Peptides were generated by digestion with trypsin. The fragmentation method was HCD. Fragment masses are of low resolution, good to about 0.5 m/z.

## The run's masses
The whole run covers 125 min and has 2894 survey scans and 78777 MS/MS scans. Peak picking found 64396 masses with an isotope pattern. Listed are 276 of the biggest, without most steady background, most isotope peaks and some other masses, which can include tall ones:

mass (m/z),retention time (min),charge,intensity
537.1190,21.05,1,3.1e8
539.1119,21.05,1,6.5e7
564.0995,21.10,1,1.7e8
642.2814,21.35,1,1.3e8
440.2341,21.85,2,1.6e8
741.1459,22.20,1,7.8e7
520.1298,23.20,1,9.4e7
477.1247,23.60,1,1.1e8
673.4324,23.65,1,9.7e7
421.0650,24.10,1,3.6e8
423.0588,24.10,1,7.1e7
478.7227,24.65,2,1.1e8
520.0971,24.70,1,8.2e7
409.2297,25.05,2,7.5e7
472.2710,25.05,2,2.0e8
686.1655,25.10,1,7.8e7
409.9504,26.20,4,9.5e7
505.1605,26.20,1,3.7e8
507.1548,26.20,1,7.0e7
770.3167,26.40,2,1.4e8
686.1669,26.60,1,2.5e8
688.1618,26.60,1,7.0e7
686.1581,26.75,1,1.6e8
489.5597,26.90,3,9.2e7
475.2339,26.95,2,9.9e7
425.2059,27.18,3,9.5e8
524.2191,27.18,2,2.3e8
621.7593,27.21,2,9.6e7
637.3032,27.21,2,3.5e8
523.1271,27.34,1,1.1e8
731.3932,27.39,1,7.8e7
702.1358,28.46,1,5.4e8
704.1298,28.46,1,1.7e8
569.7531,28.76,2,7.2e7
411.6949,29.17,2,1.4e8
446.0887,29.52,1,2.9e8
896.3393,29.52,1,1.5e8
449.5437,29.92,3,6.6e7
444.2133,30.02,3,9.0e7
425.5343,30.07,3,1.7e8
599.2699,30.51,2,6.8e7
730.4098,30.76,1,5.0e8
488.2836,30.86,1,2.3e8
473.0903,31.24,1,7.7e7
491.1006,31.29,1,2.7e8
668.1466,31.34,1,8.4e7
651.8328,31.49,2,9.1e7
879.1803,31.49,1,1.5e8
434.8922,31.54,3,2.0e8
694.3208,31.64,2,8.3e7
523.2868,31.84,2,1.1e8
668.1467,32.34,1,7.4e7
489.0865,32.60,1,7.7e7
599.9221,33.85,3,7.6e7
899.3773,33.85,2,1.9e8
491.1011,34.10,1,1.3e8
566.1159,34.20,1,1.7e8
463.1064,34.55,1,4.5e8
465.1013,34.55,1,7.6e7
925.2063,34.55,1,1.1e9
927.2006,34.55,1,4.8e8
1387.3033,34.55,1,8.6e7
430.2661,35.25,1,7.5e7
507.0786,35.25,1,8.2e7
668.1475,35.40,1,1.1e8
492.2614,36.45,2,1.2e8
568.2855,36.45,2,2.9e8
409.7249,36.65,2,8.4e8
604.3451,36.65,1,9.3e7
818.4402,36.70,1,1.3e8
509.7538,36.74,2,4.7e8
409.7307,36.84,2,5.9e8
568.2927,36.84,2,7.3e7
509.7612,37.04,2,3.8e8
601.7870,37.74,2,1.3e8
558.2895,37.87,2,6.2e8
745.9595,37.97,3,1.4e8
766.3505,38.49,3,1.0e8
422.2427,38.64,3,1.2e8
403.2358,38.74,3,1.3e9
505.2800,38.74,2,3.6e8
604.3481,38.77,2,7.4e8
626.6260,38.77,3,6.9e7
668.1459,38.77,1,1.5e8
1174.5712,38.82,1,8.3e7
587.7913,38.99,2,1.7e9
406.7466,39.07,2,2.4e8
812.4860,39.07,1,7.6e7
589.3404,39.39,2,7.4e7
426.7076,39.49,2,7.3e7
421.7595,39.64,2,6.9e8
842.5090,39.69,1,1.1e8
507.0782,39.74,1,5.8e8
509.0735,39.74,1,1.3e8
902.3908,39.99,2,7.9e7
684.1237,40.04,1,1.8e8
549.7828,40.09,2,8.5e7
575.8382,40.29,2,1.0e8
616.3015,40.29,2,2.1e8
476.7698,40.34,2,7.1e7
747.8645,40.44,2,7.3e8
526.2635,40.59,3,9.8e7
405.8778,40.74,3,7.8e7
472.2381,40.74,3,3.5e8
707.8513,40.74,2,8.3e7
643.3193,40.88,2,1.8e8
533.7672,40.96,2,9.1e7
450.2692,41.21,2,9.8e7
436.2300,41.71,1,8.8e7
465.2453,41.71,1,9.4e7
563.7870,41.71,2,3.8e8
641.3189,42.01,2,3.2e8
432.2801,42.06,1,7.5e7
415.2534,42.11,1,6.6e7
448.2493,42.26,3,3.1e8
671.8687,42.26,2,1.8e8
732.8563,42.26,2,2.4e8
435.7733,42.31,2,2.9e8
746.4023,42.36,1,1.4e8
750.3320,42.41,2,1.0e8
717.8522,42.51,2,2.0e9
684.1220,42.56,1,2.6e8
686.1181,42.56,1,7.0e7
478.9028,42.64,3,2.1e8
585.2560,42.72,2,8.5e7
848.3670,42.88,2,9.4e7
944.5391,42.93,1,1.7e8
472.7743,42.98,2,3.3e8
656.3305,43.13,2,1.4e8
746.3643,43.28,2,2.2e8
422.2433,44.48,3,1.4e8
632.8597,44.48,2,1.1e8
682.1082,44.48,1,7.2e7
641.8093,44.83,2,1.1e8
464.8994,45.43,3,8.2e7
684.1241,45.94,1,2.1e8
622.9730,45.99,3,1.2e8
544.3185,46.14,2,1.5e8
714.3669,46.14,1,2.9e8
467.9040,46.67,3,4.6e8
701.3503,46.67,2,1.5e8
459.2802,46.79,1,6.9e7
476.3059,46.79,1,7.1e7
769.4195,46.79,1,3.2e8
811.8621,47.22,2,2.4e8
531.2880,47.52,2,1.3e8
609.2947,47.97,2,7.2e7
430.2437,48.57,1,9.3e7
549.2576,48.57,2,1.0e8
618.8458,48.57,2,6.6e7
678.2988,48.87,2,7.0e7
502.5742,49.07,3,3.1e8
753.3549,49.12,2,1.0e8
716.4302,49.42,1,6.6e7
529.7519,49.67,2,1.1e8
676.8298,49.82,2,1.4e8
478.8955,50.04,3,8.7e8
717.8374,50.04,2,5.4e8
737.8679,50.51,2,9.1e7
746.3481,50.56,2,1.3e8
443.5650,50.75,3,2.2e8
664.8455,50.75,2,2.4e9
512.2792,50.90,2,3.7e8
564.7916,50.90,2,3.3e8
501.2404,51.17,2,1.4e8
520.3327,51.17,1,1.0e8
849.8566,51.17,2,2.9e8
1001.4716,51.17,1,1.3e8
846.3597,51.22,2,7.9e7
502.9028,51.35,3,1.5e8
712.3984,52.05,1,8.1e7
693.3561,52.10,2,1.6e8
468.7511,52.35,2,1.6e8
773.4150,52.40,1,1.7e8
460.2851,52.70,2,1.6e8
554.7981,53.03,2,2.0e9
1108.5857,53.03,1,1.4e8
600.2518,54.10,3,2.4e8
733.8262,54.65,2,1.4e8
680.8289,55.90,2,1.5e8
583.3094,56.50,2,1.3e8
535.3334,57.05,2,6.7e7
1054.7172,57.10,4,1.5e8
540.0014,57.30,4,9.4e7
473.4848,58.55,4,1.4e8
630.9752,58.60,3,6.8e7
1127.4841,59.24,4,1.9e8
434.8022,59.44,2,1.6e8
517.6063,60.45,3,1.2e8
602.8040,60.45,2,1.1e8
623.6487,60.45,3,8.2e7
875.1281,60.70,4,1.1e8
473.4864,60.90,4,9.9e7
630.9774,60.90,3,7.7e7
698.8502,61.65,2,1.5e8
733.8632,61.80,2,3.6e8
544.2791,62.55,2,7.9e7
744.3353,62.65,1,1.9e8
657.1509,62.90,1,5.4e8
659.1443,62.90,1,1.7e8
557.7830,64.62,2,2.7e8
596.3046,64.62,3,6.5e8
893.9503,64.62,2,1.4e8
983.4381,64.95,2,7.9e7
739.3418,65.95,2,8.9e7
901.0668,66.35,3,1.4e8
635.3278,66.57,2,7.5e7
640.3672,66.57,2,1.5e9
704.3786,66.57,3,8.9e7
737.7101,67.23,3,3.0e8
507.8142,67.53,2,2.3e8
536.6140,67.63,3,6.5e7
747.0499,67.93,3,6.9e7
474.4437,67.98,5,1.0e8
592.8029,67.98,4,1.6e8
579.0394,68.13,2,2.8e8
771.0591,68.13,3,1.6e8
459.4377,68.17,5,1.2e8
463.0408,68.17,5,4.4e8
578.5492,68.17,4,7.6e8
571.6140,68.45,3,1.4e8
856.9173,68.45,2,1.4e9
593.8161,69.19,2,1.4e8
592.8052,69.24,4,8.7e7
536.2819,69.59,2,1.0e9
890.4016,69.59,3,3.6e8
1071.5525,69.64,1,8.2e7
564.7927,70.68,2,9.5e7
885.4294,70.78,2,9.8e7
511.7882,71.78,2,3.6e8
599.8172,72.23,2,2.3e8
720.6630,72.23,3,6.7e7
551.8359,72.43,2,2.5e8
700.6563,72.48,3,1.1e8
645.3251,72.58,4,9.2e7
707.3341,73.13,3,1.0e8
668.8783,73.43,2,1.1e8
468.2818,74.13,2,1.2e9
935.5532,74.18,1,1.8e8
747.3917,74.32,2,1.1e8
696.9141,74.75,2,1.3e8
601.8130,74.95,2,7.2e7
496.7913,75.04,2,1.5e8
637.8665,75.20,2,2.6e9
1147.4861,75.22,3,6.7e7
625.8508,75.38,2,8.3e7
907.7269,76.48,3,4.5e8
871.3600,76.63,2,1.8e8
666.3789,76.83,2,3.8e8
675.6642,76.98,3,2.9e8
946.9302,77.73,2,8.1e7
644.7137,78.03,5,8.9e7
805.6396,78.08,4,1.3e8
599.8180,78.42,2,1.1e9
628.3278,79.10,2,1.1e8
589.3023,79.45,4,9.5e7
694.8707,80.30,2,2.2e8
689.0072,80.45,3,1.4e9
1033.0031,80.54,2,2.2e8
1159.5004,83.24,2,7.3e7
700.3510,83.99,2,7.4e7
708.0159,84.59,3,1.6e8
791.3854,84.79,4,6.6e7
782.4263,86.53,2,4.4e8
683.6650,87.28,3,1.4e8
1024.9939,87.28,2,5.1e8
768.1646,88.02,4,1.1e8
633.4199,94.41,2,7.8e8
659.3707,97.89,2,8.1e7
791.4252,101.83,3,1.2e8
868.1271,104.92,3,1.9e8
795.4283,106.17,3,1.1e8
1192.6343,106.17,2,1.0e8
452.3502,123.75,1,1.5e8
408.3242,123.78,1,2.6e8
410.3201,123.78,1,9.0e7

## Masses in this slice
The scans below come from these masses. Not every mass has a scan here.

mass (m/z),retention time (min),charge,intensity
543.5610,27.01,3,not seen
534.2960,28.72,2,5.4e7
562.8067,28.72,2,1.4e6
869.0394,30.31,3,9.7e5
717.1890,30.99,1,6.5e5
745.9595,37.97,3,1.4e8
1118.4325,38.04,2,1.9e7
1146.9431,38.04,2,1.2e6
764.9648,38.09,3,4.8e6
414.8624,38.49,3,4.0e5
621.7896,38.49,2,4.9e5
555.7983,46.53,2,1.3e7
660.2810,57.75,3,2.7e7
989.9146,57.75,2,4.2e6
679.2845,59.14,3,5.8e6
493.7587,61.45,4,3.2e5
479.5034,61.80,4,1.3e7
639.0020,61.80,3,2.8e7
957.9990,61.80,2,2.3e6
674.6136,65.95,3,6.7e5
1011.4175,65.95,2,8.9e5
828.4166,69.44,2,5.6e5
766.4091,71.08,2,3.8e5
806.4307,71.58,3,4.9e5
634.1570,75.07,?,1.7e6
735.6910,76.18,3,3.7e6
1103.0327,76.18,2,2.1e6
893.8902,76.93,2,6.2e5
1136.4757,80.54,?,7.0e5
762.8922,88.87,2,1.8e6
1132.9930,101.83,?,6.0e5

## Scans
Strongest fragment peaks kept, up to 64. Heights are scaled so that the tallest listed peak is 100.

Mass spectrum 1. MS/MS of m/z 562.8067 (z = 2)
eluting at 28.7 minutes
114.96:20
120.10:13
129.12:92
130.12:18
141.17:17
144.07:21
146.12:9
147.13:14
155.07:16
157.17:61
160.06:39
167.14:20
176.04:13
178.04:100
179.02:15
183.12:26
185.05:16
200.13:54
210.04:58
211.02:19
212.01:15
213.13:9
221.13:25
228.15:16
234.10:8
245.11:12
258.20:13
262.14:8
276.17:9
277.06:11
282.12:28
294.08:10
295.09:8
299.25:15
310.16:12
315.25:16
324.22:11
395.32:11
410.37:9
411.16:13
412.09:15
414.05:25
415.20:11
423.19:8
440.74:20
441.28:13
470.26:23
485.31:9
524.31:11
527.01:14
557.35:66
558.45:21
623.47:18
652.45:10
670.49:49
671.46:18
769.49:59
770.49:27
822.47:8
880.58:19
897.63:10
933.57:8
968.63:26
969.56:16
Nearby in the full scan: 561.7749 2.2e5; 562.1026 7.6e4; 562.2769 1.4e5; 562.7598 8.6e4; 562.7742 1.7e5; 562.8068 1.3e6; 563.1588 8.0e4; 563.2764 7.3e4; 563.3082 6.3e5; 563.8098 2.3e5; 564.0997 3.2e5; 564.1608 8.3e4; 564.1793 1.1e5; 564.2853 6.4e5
Potential peptides: {"GVAQVISH(cam)EK": "70%"}
Assignments:
147.13,y1
276.17,y2
470.26,y3
557.35,y4
670.49,y5
769.49,y6
897.63,y7
968.63,y8
157.17,b2
228.15,b3
258.20,y2-H2O
652.45,y5-H2O
129.12,a2
200.13,a3
558.45,y4 isotope
671.46,y5 isotope
770.49,y6 isotope
969.56,y8 isotope

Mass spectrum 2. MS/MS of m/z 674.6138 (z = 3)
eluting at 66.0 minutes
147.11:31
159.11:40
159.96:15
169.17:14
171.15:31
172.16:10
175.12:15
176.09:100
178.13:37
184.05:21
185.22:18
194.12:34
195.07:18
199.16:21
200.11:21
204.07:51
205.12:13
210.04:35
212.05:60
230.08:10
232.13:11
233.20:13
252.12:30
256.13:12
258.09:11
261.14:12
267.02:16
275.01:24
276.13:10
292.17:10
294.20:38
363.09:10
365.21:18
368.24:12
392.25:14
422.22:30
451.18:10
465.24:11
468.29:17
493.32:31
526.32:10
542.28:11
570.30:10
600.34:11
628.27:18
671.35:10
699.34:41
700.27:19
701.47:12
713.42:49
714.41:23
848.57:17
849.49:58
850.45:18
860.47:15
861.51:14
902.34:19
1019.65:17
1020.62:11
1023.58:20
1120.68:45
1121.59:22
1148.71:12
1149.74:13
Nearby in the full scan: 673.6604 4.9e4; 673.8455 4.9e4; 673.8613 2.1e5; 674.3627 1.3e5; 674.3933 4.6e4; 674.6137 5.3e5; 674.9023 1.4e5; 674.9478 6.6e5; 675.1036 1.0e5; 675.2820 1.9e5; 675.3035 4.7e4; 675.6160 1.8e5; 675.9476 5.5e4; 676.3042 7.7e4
Potential peptides: {"(carb)-C(cam)AC(cam)SNHEPYFGYAGAFK": "90%"}
Assignments:
147.11,y1
294.20,y2
365.21,y3
422.22,y4
493.32,y5
713.42,y7
860.47,y8
1023.58,y9
1120.68,y10
204.07,b1
275.01,b2
902.34,b7
176.09,a1
714.41,y7 isotope
1121.59,y10 isotope

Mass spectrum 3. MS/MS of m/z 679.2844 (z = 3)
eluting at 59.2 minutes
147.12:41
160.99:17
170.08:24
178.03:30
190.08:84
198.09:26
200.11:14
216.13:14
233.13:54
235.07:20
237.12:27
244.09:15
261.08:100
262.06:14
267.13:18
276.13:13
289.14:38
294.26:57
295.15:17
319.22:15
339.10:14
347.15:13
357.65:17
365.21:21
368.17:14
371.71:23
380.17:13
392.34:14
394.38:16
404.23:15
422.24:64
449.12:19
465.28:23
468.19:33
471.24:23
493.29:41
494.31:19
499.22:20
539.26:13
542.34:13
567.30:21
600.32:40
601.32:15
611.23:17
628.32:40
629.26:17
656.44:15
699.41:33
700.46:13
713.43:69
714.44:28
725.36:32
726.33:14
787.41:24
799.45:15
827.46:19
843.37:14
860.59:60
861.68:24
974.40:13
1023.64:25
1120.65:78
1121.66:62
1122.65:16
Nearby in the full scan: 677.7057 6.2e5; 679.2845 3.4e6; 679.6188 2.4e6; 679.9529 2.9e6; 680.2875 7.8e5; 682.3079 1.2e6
Relative to scan 2, the neutral mass is about 14.01 Da heavier. Shared peaks include scan 2's y2, y3, y4, y5, y7, y8, y9 and y10. Shifted by that mass: scan 2's b2 to 289.14.
Potential peptides: {"(cam)-C(cam)AC(cam)SNHEPYFGYAGAFK": "70%"}
Assignments:
147.12,y1
294.26,y2
365.21,y3
422.24,y4
493.29,y5
656.44,y6
713.43,y7
860.59,y8
1023.64,y9
1120.65,y10
289.14,b2
449.12,b3
787.41,b6
394.38,b6²⁺
404.23,y4-H2O
827.46,b14-H2O²⁺
190.08,a1
261.08,a2
714.44,y7 isotope
861.68,y8 isotope
1121.66,y10 isotope

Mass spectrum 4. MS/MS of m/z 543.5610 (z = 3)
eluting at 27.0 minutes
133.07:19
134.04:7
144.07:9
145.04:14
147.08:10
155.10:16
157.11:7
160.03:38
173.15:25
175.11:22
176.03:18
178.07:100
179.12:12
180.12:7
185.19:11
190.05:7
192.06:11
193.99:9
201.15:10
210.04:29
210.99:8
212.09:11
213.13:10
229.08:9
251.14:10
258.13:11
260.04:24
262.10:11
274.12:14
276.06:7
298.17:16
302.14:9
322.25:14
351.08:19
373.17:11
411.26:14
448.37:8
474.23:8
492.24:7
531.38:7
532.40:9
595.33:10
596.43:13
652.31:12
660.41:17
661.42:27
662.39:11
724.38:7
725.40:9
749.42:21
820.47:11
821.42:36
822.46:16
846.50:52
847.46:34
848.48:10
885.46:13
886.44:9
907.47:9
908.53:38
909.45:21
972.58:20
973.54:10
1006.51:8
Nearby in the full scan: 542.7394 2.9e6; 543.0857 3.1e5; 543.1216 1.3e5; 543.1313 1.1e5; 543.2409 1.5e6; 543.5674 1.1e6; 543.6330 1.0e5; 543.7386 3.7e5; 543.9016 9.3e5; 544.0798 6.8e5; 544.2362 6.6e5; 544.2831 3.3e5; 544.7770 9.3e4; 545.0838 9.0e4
Potential peptides: {"(cam)-DEAIHC(cam)PPC(cam)SEEK": "80%", "D(cam)EAIHC(cam)PPC(cam)SEEK": "5%"}
The site of the modification is ambiguous.
Assignments, assuming the first:
147.08,y1
276.06,y2
492.24,y4
652.31,y5
749.42,y6
846.50,y7
1006.51,y8
173.15,b1
302.14,b2
373.17,b3
258.13,y2-H2O
474.23,y4-H2O
145.04,a1
274.12,a2
847.46,y7 isotope

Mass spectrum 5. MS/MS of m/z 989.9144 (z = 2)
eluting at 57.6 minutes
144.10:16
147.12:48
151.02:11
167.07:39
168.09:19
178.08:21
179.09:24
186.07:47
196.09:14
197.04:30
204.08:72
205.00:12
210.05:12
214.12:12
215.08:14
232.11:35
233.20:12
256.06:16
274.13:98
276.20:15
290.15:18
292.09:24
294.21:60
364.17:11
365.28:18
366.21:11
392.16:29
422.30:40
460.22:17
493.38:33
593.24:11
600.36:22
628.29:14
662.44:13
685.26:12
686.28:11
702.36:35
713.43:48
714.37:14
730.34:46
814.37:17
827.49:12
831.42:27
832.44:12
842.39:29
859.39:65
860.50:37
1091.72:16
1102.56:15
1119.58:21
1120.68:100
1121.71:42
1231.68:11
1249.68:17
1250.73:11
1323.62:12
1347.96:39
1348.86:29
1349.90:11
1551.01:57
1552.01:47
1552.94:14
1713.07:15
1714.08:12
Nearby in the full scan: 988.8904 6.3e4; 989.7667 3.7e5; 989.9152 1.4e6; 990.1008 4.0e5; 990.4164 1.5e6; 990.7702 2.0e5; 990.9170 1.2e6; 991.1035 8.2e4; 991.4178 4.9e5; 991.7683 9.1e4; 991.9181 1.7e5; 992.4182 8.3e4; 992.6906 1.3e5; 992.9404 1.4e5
Compared with scan 2, this peptide measures about 43.01 Da lighter. The peaks in common include that scan's y1, y2, y3, y4, y5, y7, y8 and y10. Moved by the same mass: scan 2's b2 to 232.11, b7 to 859.39.
Potential peptides: {"C(cam)AC(cam)SNHEPYFGYAGAFK": "99%"}
Assignments:
147.12,y1
294.21,y2
365.28,y3
422.30,y4
493.38,y5
713.43,y7
860.50,y8
1120.68,y10
1249.68,y11
232.11,b2
392.16,b3
593.24,b5
730.34,b6
859.39,b7
1119.58,b9
1323.62,b11
662.44,b11²⁺
276.20,y2-H2O
1231.68,y11-H2O
214.12,b2-H2O
215.08,b2-NH3
842.39,b7-NH3
204.08,a2
364.17,a3
831.42,a7
1102.56,y10-H2O or b9-NH3
714.37,y7 isotope
1121.71,y10 isotope
1250.73,y11 isotope

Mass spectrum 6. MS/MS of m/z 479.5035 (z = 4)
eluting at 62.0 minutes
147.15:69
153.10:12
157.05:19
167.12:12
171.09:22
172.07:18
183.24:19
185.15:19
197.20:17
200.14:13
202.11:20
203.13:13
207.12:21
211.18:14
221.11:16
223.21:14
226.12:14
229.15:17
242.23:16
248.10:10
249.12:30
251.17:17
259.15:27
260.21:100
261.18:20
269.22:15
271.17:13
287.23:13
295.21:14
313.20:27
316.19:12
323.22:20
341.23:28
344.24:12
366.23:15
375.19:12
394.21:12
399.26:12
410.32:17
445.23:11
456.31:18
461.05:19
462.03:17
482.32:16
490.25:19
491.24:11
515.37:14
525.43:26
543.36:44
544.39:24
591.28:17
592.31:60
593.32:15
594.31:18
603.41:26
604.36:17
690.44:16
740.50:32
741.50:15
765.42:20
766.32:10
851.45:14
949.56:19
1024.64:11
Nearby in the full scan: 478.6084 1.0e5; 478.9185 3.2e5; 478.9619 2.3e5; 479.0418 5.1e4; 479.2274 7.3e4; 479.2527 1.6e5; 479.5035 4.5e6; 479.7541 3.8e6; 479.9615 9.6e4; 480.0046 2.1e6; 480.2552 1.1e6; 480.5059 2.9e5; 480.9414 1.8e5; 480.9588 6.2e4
Potential peptides: {"KVLDSFSNGVQHLDDLK": "99%"}
Assignments:
147.15,y1
260.21,y2
375.19,y3
490.25,y4
603.41,y5
740.50,y6
1024.64,y9
341.23,b3
456.31,b4
543.36,b5
690.44,b6
242.23,y2-H2O
851.45,y7-NH3
211.18,b2-NH3
323.22,b3-H2O or y8³⁺
515.37,a5 or b10-H2O²⁺
741.50,y6 isotope

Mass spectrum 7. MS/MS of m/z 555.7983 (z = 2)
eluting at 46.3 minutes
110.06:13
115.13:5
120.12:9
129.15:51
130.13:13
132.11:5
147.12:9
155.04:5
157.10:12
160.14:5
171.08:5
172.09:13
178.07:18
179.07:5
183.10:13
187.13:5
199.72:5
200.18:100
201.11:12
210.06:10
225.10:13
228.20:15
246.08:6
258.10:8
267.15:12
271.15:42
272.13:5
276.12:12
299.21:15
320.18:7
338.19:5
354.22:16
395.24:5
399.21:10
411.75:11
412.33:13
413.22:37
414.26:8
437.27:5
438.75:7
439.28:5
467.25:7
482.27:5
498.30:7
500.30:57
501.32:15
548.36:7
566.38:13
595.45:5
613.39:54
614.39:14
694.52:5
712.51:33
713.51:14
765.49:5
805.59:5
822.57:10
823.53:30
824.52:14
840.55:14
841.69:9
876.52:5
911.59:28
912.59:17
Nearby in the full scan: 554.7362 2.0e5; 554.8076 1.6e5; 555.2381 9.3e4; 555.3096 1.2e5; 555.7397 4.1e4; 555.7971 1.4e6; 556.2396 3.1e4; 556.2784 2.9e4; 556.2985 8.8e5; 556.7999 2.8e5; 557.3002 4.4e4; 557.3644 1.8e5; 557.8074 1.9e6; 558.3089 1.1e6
Potential peptides: {"(carb)-GVAQVISHEK": "85%"}
Assignments:
147.12,y1
276.12,y2
413.22,y3
500.30,y4
613.39,y5
712.51,y6
840.55,y7
911.59,y8
200.18,b2
271.15,b3
399.21,b4
498.30,b5
129.15,y1-H2O
395.24,y3-H2O
482.27,y4-H2O
595.45,y5-H2O
694.52,y6-H2O
823.53,y7-NH3
172.09,a2
110.06,imm H
414.26,y3 isotope
501.32,y4 isotope
614.39,y5 isotope
713.51,y6 isotope
824.52,y7-NH3 isotope
841.69,y7 isotope
912.59,y8 isotope

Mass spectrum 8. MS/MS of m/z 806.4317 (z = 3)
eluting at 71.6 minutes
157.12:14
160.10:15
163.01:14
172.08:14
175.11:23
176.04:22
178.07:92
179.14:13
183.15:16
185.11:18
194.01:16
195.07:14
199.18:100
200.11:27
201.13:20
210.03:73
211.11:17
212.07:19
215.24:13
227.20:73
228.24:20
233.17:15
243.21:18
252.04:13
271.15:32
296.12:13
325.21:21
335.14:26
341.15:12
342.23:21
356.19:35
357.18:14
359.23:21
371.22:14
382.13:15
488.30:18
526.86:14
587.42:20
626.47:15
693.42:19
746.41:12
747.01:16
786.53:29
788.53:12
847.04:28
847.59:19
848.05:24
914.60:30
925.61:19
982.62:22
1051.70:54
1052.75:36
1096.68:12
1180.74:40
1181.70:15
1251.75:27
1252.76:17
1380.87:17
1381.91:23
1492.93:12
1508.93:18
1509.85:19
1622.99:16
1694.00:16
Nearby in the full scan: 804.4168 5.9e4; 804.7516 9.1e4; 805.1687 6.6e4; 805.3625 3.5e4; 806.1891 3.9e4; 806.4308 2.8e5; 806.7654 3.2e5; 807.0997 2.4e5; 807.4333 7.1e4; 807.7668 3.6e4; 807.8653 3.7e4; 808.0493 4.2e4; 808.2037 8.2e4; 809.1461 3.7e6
Potential peptides: {"LLEVNGVALQEAEHQQAVEALR": "99%"}
Assignments:
175.11,y1
359.23,y3
488.30,y4
587.42,y5
786.53,y7
914.60,y8
1051.70,y9
1180.74,y10
1251.75,y11
1380.87,y12
1508.93,y13
847.04,y15²⁺
227.20,b2
356.19,b3
157.12,y1-H2O
271.15,y2-NH3
342.23,y3-NH3
199.18,a2
626.47,b6 or y11²⁺
1052.75,y9 isotope
1181.70,y10 isotope
1252.76,y11 isotope
1509.85,y13 isotope

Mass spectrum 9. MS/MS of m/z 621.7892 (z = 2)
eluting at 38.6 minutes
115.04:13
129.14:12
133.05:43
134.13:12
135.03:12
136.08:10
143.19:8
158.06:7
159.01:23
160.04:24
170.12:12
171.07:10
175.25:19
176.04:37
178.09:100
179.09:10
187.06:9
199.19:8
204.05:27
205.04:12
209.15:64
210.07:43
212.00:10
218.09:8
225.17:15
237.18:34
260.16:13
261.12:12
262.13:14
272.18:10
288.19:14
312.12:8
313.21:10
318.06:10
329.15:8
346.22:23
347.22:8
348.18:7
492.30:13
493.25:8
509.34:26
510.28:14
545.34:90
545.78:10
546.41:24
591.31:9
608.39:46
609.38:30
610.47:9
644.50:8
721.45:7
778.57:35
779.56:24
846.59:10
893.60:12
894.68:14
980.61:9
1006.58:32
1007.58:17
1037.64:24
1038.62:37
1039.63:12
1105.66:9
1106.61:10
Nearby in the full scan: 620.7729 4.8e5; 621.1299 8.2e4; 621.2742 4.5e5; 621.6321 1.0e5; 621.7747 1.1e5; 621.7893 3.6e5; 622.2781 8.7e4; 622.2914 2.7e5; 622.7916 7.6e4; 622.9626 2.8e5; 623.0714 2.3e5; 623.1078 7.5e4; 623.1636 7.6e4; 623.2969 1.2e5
Potential peptides: {"HVC(cam)VSDPLC(cam)R": "98%"}
Assignments:
175.25,y1
545.34,y4
846.59,y7
1006.58,y8
1105.66,y9
237.18,b2
158.06,y1-NH3
209.15,a2
1007.58,y8 isotope

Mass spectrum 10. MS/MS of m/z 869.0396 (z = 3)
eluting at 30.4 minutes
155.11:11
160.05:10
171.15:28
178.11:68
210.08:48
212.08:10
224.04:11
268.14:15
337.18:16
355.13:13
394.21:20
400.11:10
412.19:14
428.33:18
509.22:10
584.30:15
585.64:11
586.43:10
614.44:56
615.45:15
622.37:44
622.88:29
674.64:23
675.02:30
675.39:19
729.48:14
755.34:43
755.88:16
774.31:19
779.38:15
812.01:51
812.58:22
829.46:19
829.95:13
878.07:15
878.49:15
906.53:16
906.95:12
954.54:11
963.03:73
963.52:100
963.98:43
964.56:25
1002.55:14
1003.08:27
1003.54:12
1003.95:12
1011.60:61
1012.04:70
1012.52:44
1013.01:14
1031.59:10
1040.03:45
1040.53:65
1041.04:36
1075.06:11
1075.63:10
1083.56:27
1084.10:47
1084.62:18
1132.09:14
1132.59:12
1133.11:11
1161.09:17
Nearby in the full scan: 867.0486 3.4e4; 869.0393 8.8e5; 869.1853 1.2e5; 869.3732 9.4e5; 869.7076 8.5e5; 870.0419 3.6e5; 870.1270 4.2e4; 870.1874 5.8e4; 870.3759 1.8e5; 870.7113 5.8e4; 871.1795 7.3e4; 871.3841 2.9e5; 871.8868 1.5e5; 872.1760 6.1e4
Potential peptides: {"GDP(ox)GPSGPP(ox)GPP(ox)GEDGERGDDGEVGPR": "40%"}
Assignments:
428.33,y4
614.44,y6
729.48,y7
622.37,y12²⁺
829.46,y16²⁺
878.07,y17²⁺
906.53,y18²⁺
963.03,y19²⁺
1011.60,y20²⁺
1040.03,y21²⁺
1083.56,y22²⁺
1132.09,y23²⁺
755.34,y23³⁺
812.01,y25³⁺
584.30,b7
155.11,b2-H2O
268.14,b3-H2O
509.22,b6-H2O
412.19,a5
615.45,y6 isotope

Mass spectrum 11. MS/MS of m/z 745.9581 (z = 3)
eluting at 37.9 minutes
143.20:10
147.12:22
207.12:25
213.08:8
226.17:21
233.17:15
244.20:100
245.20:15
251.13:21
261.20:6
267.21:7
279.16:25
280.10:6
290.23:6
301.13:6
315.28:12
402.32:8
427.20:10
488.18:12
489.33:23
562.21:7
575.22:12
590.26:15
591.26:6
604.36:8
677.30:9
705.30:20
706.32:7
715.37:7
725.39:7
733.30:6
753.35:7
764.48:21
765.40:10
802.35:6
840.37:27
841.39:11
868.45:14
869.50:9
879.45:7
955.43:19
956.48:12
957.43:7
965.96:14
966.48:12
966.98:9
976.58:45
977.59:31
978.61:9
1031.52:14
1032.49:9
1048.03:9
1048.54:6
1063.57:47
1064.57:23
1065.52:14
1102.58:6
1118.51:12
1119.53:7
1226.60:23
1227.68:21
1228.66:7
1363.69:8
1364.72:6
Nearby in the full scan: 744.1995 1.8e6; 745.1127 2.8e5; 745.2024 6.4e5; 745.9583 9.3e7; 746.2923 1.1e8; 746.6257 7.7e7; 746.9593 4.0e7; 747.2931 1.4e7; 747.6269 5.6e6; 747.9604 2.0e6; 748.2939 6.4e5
Potential peptides: {"AAYDYC(cam)EHYSPDC(cam)DSSAPK": "99%"}
Assignments:
147.12,y1
244.20,y2
315.28,y3
402.32,y4
489.33,y5
604.36,y6
764.48,y7
879.45,y8
976.58,y9
1063.57,y10
1226.60,y11
1363.69,y12
965.96,y16²⁺
143.20,b2
226.17,y2-H2O
765.40,y7 isotope
977.59,y9 isotope
1064.57,y10 isotope
1227.68,y11 isotope
1364.72,y12 isotope

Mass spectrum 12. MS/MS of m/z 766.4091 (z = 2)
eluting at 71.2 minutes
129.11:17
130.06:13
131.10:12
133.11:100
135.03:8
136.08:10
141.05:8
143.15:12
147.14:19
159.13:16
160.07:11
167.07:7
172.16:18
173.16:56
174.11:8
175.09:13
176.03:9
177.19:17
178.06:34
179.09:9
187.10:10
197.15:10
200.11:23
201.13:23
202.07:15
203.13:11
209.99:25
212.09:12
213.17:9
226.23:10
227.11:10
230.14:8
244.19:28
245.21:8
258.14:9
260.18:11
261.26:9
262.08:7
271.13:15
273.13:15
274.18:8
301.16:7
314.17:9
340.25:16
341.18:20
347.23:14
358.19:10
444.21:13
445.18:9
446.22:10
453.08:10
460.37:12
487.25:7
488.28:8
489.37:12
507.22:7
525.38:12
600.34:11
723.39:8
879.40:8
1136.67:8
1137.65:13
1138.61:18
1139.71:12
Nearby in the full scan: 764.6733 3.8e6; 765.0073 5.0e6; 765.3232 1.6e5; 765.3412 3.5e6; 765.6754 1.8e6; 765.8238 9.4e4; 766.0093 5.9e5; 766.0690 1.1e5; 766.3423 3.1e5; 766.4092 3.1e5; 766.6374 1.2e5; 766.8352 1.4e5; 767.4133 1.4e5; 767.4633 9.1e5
Potential peptides: {"SISNAFSHIDISLK": "70%"}
Assignments:
147.14,y1
347.23,y3
460.37,y4
129.11,y1-H2O
173.16,a2
260.18,y2 or a3

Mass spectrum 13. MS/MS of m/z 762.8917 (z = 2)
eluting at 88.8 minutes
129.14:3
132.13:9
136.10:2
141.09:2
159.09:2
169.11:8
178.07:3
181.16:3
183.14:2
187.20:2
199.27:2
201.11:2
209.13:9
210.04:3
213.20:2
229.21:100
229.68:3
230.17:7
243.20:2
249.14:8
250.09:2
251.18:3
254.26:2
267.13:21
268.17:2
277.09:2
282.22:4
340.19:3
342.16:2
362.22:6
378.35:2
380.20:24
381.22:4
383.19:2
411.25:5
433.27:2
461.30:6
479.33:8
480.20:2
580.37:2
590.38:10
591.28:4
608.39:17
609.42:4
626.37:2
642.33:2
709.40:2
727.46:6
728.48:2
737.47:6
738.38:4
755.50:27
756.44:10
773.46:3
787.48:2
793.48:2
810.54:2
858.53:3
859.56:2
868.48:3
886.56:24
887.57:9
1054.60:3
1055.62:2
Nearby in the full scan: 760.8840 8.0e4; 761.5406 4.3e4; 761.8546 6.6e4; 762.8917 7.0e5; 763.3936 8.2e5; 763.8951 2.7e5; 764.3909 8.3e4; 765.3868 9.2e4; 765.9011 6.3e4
Potential peptides: {"EHIVEFMPAIEPL": "99%"}
Assignments:
132.13,y1
229.21,y2
267.13,b2
380.20,b3
479.33,b4
608.39,b5
755.50,b6
886.56,b7
1054.60,b9
340.19,y3-H2O
249.14,b2-H2O
362.22,b3-H2O
461.30,b4-H2O
590.38,b5-H2O
737.47,b6-H2O
868.48,b7-H2O
727.46,a6
858.53,a7
381.22,b3 isotope
480.20,b4 isotope
609.42,b5 isotope
756.44,b6 isotope
887.57,b7 isotope
1055.62,b9 isotope

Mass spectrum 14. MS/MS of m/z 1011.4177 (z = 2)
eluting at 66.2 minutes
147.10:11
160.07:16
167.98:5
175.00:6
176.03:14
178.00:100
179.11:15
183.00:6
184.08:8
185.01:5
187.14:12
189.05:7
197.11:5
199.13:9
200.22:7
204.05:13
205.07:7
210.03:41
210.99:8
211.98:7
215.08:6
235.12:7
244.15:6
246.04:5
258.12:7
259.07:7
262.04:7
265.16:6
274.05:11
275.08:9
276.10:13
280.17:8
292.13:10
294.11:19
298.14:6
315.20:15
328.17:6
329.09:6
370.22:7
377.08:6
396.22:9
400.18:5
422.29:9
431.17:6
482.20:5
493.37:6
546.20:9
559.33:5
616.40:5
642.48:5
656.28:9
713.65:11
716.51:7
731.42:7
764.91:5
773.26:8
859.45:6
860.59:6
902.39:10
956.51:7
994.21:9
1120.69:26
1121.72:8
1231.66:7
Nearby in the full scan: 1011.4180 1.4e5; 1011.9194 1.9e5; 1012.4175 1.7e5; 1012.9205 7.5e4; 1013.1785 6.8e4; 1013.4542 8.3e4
The same neutral mass as scan 2, in a different charge state and at about the same time. Recurring here: scan 2's b1, b7, y1, y2, y4, y5, y7 and y10.
Potential peptides: {"(carb)-C(cam)AC(cam)SNHEPYFGYAGAFK": "90%"}
Assignments:
147.10,y1
294.11,y2
422.29,y4
493.37,y5
656.28,y6
713.65,y7
1120.69,y10
204.05,b1
773.26,b6
902.39,b7
276.10,y2-H2O
1231.66,y11-H2O
176.03,a1
1121.72,y10 isotope

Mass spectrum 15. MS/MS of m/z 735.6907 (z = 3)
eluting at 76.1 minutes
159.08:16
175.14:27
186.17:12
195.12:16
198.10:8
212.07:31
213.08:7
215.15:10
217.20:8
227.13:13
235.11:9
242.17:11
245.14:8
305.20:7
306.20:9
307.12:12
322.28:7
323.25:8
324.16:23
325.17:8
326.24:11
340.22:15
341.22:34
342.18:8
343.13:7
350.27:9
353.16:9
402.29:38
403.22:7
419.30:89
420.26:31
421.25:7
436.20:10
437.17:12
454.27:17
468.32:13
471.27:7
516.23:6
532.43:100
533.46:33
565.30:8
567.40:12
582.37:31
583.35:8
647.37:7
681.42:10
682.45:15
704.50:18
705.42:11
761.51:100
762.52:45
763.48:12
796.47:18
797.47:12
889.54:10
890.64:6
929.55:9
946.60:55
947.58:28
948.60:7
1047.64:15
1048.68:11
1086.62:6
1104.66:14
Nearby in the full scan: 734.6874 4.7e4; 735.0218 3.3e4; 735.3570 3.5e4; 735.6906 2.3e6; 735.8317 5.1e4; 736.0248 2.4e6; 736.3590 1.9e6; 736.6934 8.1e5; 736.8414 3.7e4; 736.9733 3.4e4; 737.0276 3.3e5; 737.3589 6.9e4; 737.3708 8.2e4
Potential peptides: {"NPELQVDFGTGTGQGGDIPFR": "99%"}
Assignments:
175.14,y1
322.28,y2
419.30,y3
532.43,y4
647.37,y5
704.50,y6
761.51,y7
889.54,y8
946.60,y9
1047.64,y10
1104.66,y11
212.07,b2
341.22,b3
454.27,b4
582.37,b5
681.42,b6
796.47,b7
305.20,y2-NH3
402.29,y3-NH3
929.55,y9-NH3
1086.62,y11-H2O
195.12,b2-NH3
323.25,b3-H2O
565.30,b5-NH3
324.16,b3-NH3 or y5²⁺
403.22,y3-NH3 isotope
420.26,y3 isotope
533.46,y4 isotope
583.35,b5 isotope
762.52,y7 isotope
797.47,b7 isotope
890.64,y8 isotope
947.58,y9 isotope
1048.68,y10 isotope

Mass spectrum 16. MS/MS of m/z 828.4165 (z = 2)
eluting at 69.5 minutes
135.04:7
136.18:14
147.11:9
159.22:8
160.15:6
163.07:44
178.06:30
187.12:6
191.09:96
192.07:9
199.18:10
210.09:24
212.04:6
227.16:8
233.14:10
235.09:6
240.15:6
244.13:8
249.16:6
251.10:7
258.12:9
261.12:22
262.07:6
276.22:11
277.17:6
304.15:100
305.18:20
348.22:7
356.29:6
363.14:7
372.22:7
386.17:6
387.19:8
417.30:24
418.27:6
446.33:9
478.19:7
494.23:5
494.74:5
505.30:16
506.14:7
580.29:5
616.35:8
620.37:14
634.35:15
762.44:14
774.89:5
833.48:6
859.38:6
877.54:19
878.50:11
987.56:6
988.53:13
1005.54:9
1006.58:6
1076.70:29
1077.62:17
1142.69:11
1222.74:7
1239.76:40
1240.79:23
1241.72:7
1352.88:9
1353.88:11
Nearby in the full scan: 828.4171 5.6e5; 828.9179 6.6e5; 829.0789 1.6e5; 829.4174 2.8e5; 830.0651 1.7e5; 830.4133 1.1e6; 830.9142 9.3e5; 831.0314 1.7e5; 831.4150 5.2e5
Potential peptides: {"(carb)-FLIYAQDKETQEK": "90%"}
Assignments:
147.11,y1
505.30,y4
634.35,y5
762.44,y6
877.54,y7
1005.54,y8
1076.70,y9
1239.76,y10
620.37,y10²⁺
191.09,b1
304.15,b2
417.30,b3
580.29,b4
258.12,y2-H2O
386.17,y3-H2O
387.19,y3-NH3
616.35,y5-H2O
859.38,y7-H2O
987.56,y8-H2O
988.53,y8-NH3
1222.74,y10-NH3
163.07,a1
276.22,y2 or a2
136.18,imm Y
418.27,b3 isotope
506.14,y4 isotope
878.50,y7 isotope
1006.58,y8 isotope
1077.62,y9 isotope
1240.79,y10 isotope

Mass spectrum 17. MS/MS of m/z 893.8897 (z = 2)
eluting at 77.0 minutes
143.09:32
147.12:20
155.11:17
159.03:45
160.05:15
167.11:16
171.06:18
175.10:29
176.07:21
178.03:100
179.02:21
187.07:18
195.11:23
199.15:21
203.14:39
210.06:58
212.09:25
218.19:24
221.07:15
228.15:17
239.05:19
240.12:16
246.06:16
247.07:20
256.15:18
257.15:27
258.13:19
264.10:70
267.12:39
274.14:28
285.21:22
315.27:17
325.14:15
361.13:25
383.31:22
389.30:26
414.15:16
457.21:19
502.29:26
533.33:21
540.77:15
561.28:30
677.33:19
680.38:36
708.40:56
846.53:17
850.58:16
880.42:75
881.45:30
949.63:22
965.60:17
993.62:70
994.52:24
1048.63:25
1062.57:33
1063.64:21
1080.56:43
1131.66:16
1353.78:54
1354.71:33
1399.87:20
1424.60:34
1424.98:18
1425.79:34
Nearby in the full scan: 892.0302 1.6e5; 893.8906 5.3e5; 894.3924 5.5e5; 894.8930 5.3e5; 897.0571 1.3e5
Potential peptides: {"FFEHFGDLSSADAVMN": "99%"}
Assignments:
264.10,y2
561.28,b4
708.40,b5
880.42,b7
993.62,b8
1080.56,b9
540.77,b9²⁺
1353.78,b12
677.33,b12²⁺
1424.60,b13
246.06,y2-H2O
247.07,y2-NH3
1062.57,b9-H2O
267.12,a2
533.33,a4
680.38,a5
881.45,b7 isotope
994.52,b8 isotope
1063.64,b9-H2O isotope
1354.71,b12 isotope

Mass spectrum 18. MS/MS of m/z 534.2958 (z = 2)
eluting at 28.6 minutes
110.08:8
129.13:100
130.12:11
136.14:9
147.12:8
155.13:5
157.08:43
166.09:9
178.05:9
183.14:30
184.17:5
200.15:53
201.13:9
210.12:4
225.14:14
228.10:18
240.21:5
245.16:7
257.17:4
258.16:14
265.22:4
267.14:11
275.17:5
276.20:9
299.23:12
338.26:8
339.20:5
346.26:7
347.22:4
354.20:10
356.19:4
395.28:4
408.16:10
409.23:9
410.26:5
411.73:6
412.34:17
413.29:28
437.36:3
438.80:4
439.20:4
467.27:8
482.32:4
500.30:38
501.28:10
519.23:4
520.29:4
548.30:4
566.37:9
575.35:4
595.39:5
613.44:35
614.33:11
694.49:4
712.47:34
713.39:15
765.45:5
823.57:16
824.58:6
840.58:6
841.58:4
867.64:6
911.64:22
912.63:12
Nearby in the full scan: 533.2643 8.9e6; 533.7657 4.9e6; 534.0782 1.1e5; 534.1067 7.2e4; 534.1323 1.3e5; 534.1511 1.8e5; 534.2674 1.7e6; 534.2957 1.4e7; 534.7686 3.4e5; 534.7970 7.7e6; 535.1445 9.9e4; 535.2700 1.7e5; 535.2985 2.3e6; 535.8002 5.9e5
Against scan 7, the neutral mass is about 43.01 Da lighter. Recurring here: scan 7's y1, y2, y3, y4, y5, y6, y7 and y8. Shifted by that mass: scan 7's b2 to 157.08, b3 to 228.10, b4 to 356.19.
Potential peptides: {"GVAQVISHEK": "99%"}
Assignments:
147.12,y1
276.20,y2
413.29,y3
500.30,y4
613.44,y5
712.47,y6
840.58,y7
911.64,y8
157.08,b2
228.10,b3
356.19,b4
258.16,y2-H2O
395.28,y3-H2O
482.32,y4-H2O
595.39,y5-H2O
694.49,y6-H2O
823.57,y7-NH3
210.12,b3-H2O
338.26,b4-H2O
437.36,b5-H2O
129.13,a2
200.15,a3
110.08,imm H
501.28,y4 isotope
614.33,y5 isotope
713.39,y6 isotope
824.58,y7-NH3 isotope
841.58,y7 isotope
912.63,y8 isotope

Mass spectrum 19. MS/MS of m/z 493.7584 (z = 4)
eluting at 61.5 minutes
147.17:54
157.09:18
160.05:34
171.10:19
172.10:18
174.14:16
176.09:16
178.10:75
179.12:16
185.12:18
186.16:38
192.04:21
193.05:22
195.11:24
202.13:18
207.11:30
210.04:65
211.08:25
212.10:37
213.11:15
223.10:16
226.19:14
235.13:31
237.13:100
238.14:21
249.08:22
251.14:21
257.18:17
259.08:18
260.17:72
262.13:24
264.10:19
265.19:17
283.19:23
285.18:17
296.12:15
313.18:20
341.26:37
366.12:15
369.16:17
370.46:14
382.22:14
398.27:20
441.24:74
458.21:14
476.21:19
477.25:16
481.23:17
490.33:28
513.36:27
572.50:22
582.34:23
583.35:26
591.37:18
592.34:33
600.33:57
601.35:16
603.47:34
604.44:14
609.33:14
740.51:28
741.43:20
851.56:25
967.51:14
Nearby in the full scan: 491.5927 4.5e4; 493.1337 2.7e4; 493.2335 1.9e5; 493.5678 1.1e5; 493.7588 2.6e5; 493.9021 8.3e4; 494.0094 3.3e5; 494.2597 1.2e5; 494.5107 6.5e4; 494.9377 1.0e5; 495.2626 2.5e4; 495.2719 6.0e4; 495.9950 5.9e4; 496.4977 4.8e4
Compared with scan 6, the neutral mass is about 57.02 Da heavier. Shared peaks include that scan's y1, y2, y4, y5 and y6. Shifted by that mass: that scan's b3 to 398.27, b4 to 513.36, b5 to 600.33.
Potential peptides: {"(cam)-KVLDSFSNGVQHLDDLK": "80%"}
Assignments:
147.17,y1
260.17,y2
490.33,y4
603.47,y5
740.51,y6
967.51,y8
186.16,b1
285.18,b2
398.27,b3
513.36,b4
600.33,b5
582.34,b5-H2O
583.35,b5-NH3
257.18,b4²⁺ or a2
601.35,b5 isotope
604.44,y5 isotope

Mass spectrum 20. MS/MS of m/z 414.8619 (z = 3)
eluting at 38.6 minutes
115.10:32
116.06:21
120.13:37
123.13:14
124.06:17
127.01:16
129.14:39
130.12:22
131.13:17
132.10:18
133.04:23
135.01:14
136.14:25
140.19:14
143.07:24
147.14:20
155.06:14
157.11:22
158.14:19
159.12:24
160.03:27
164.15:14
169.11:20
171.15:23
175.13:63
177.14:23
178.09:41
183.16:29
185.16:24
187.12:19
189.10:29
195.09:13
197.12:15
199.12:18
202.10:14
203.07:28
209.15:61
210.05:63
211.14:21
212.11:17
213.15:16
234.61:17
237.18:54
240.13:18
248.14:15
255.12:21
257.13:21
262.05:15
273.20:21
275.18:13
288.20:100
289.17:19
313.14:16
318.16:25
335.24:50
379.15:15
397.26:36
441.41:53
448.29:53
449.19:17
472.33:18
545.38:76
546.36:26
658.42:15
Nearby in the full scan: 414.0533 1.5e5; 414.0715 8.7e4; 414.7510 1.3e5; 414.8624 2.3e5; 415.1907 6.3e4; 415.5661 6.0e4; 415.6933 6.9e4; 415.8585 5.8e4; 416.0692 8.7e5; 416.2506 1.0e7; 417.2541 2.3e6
The same neutral mass as scan 9, in a different charge state and at about the same time. Shared peaks include that scan's b2, y1 and y4.
Potential peptides: {"HVC(cam)VSDPLC(cam)R": "99%"}
Assignments:
175.13,y1
335.24,y2
448.29,y3
545.38,y4
237.18,b2
397.26,b3
199.12,b3²⁺
318.16,y2-NH3
209.15,a2
449.19,y3 isotope
546.36,y4 isotope

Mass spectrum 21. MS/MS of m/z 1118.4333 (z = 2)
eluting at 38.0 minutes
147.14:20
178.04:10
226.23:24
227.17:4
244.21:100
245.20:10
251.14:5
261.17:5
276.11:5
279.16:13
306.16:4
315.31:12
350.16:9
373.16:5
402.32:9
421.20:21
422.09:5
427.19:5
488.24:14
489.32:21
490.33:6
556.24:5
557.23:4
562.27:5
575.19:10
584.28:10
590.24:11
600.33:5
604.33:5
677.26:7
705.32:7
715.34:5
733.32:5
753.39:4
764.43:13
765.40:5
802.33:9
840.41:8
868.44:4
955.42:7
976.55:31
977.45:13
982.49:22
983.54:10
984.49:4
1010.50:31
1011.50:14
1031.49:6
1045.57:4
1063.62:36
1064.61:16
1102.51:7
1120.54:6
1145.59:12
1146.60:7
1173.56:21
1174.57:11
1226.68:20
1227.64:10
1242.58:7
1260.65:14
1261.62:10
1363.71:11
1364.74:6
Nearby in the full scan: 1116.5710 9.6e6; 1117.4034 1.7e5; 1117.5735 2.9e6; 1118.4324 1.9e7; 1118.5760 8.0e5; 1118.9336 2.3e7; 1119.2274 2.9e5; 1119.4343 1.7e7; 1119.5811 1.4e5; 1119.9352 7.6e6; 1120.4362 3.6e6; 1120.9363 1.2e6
The same neutral mass as scan 11, in a different charge state and at about the same time. Recurring here: scan 11's y4, y5, y6, y7, y9, y10, y11 and y12.
Potential peptides: {"AAYDYC(cam)EHYSPDC(cam)DSSAPK": "99%"}
Assignments:
147.14,y1
244.21,y2
315.31,y3
402.32,y4
489.32,y5
604.33,y6
764.43,y7
976.55,y9
1063.62,y10
1226.68,y11
1363.71,y12
306.16,b3
421.20,b4
584.28,b5
1010.50,b8
1173.56,b9
1260.65,b10
226.23,y2-H2O
1242.58,b10-H2O
556.24,a5
982.49,a8
1145.59,a9
422.09,b4 isotope
490.33,y5 isotope
765.40,y7 isotope
977.45,y9 isotope
1011.50,b8 isotope
1064.61,y10 isotope
1174.57,b9 isotope
1227.64,y11 isotope
1261.62,b10 isotope
1364.74,y12 isotope

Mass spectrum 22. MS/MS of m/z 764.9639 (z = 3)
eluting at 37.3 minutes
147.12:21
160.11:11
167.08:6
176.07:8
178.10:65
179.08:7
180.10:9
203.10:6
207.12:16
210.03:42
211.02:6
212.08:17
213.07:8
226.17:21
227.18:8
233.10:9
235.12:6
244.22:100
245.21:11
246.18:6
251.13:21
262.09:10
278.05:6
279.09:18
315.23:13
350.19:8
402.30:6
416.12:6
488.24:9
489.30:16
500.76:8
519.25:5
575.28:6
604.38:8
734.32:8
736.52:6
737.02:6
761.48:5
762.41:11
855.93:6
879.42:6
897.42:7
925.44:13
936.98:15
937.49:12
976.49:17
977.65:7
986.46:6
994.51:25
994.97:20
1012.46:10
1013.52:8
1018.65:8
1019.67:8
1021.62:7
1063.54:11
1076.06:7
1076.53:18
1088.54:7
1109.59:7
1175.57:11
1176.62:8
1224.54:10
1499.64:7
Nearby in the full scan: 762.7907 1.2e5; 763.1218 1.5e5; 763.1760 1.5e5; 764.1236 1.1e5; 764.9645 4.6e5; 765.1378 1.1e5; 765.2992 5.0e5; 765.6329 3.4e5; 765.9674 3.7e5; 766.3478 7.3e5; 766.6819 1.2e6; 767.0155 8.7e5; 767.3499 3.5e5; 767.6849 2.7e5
Compared with scan 11, the neutral mass is about 57.02 Da heavier. Recurring here: that scan's y2, y3, y4, y5, y6, y8, y9 and y10. Moved by the same mass, divided by the ion's charge: that scan's y16²⁺ to 994.51.
Potential peptides: {"AAYDYC(cam)EH(cam)YSPDC(cam)DSSAPK": "55%", "AAYDYC(cam)E(cam)HYSPDC(cam)DSSAPK": "15%"}
The site of the modification is ambiguous.
Assignments, assuming the first:
147.12,y1
244.22,y2
315.23,y3
402.30,y4
489.30,y5
604.38,y6
879.42,y8
976.49,y9
1063.54,y10
936.98,y15²⁺
994.51,y16²⁺
1076.06,y17²⁺
226.17,y2-H2O
977.65,y9 isotope

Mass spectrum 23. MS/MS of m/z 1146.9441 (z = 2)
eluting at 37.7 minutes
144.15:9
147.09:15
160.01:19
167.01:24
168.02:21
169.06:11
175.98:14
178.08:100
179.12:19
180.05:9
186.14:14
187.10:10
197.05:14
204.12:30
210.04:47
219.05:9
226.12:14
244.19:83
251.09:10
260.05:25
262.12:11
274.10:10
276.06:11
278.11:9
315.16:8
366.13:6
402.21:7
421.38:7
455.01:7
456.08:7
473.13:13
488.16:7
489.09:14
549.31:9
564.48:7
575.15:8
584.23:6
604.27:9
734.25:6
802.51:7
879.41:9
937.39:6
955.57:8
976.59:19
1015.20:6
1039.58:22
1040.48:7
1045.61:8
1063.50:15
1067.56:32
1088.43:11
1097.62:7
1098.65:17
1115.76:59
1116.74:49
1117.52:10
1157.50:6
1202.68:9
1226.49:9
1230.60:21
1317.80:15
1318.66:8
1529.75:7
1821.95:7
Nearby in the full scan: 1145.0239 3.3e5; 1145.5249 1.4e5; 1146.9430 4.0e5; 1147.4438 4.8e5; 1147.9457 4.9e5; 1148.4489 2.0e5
Against scan 11, this peptide measures about 57.02 Da heavier. Shared peaks include that scan's y2, y3, y4, y6, y8, y9, y10 and y11.
Potential peptides: {"AAYDYC(cam)EH(cam)YSPDC(cam)DSSAPK": "55%", "AAYDYC(cam)E(cam)HYSPDC(cam)DSSAPK": "15%"}
The site of the modification is ambiguous.
Assignments, assuming the first:
147.09,y1
244.19,y2
315.16,y3
402.21,y4
604.27,y6
879.41,y8
976.59,y9
1063.50,y10
1226.49,y11
421.38,b4
584.23,b5
1067.56,b8
1230.60,b9
1317.80,b10
1529.75,b12
226.12,y2-H2O
1045.61,y10-H2O
278.11,a3
1039.58,a8
489.09,y9²⁺ or y5
1318.66,b10 isotope

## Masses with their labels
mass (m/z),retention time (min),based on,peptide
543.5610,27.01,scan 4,(cam)-DEAIHC(cam)PPC(cam)SEEK (site uncertain)
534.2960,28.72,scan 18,GVAQVISHEK
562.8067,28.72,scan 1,GVAQVISH(cam)EK (uncertain)
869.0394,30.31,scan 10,GDP(ox)GPSGPP(ox)GPP(ox)GEDGERGDDGEVGPR (only a guess)
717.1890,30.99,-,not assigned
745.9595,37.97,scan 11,AAYDYC(cam)EHYSPDC(cam)DSSAPK
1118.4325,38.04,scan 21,AAYDYC(cam)EHYSPDC(cam)DSSAPK
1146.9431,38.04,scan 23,AAYDYC(cam)EH(cam)YSPDC(cam)DSSAPK (uncertain)
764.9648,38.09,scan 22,AAYDYC(cam)EH(cam)YSPDC(cam)DSSAPK (uncertain)
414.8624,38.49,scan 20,HVC(cam)VSDPLC(cam)R
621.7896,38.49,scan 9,HVC(cam)VSDPLC(cam)R
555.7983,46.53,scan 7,(carb)-GVAQVISHEK
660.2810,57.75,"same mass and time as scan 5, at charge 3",C(cam)AC(cam)SNHEPYFGYAGAFK
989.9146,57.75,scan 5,C(cam)AC(cam)SNHEPYFGYAGAFK
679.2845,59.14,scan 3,(cam)-C(cam)AC(cam)SNHEPYFGYAGAFK (uncertain)
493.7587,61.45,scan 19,(cam)-KVLDSFSNGVQHLDDLK (uncertain)
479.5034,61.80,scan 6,KVLDSFSNGVQHLDDLK
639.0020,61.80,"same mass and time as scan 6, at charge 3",KVLDSFSNGVQHLDDLK
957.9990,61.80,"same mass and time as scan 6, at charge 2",KVLDSFSNGVQHLDDLK
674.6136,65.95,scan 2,(carb)-C(cam)AC(cam)SNHEPYFGYAGAFK
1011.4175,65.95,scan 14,(carb)-C(cam)AC(cam)SNHEPYFGYAGAFK
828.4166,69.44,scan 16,(carb)-FLIYAQDKETQEK
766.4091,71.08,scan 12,SISNAFSHIDISLK (uncertain)
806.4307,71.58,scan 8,LLEVNGVALQEAEHQQAVEALR
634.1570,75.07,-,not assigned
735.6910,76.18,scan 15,NPELQVDFGTGTGQGGDIPFR
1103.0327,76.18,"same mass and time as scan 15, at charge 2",NPELQVDFGTGTGQGGDIPFR
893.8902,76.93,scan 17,FFEHFGDLSSADAVMN
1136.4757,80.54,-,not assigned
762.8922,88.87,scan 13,EHIVEFMPAIEPL
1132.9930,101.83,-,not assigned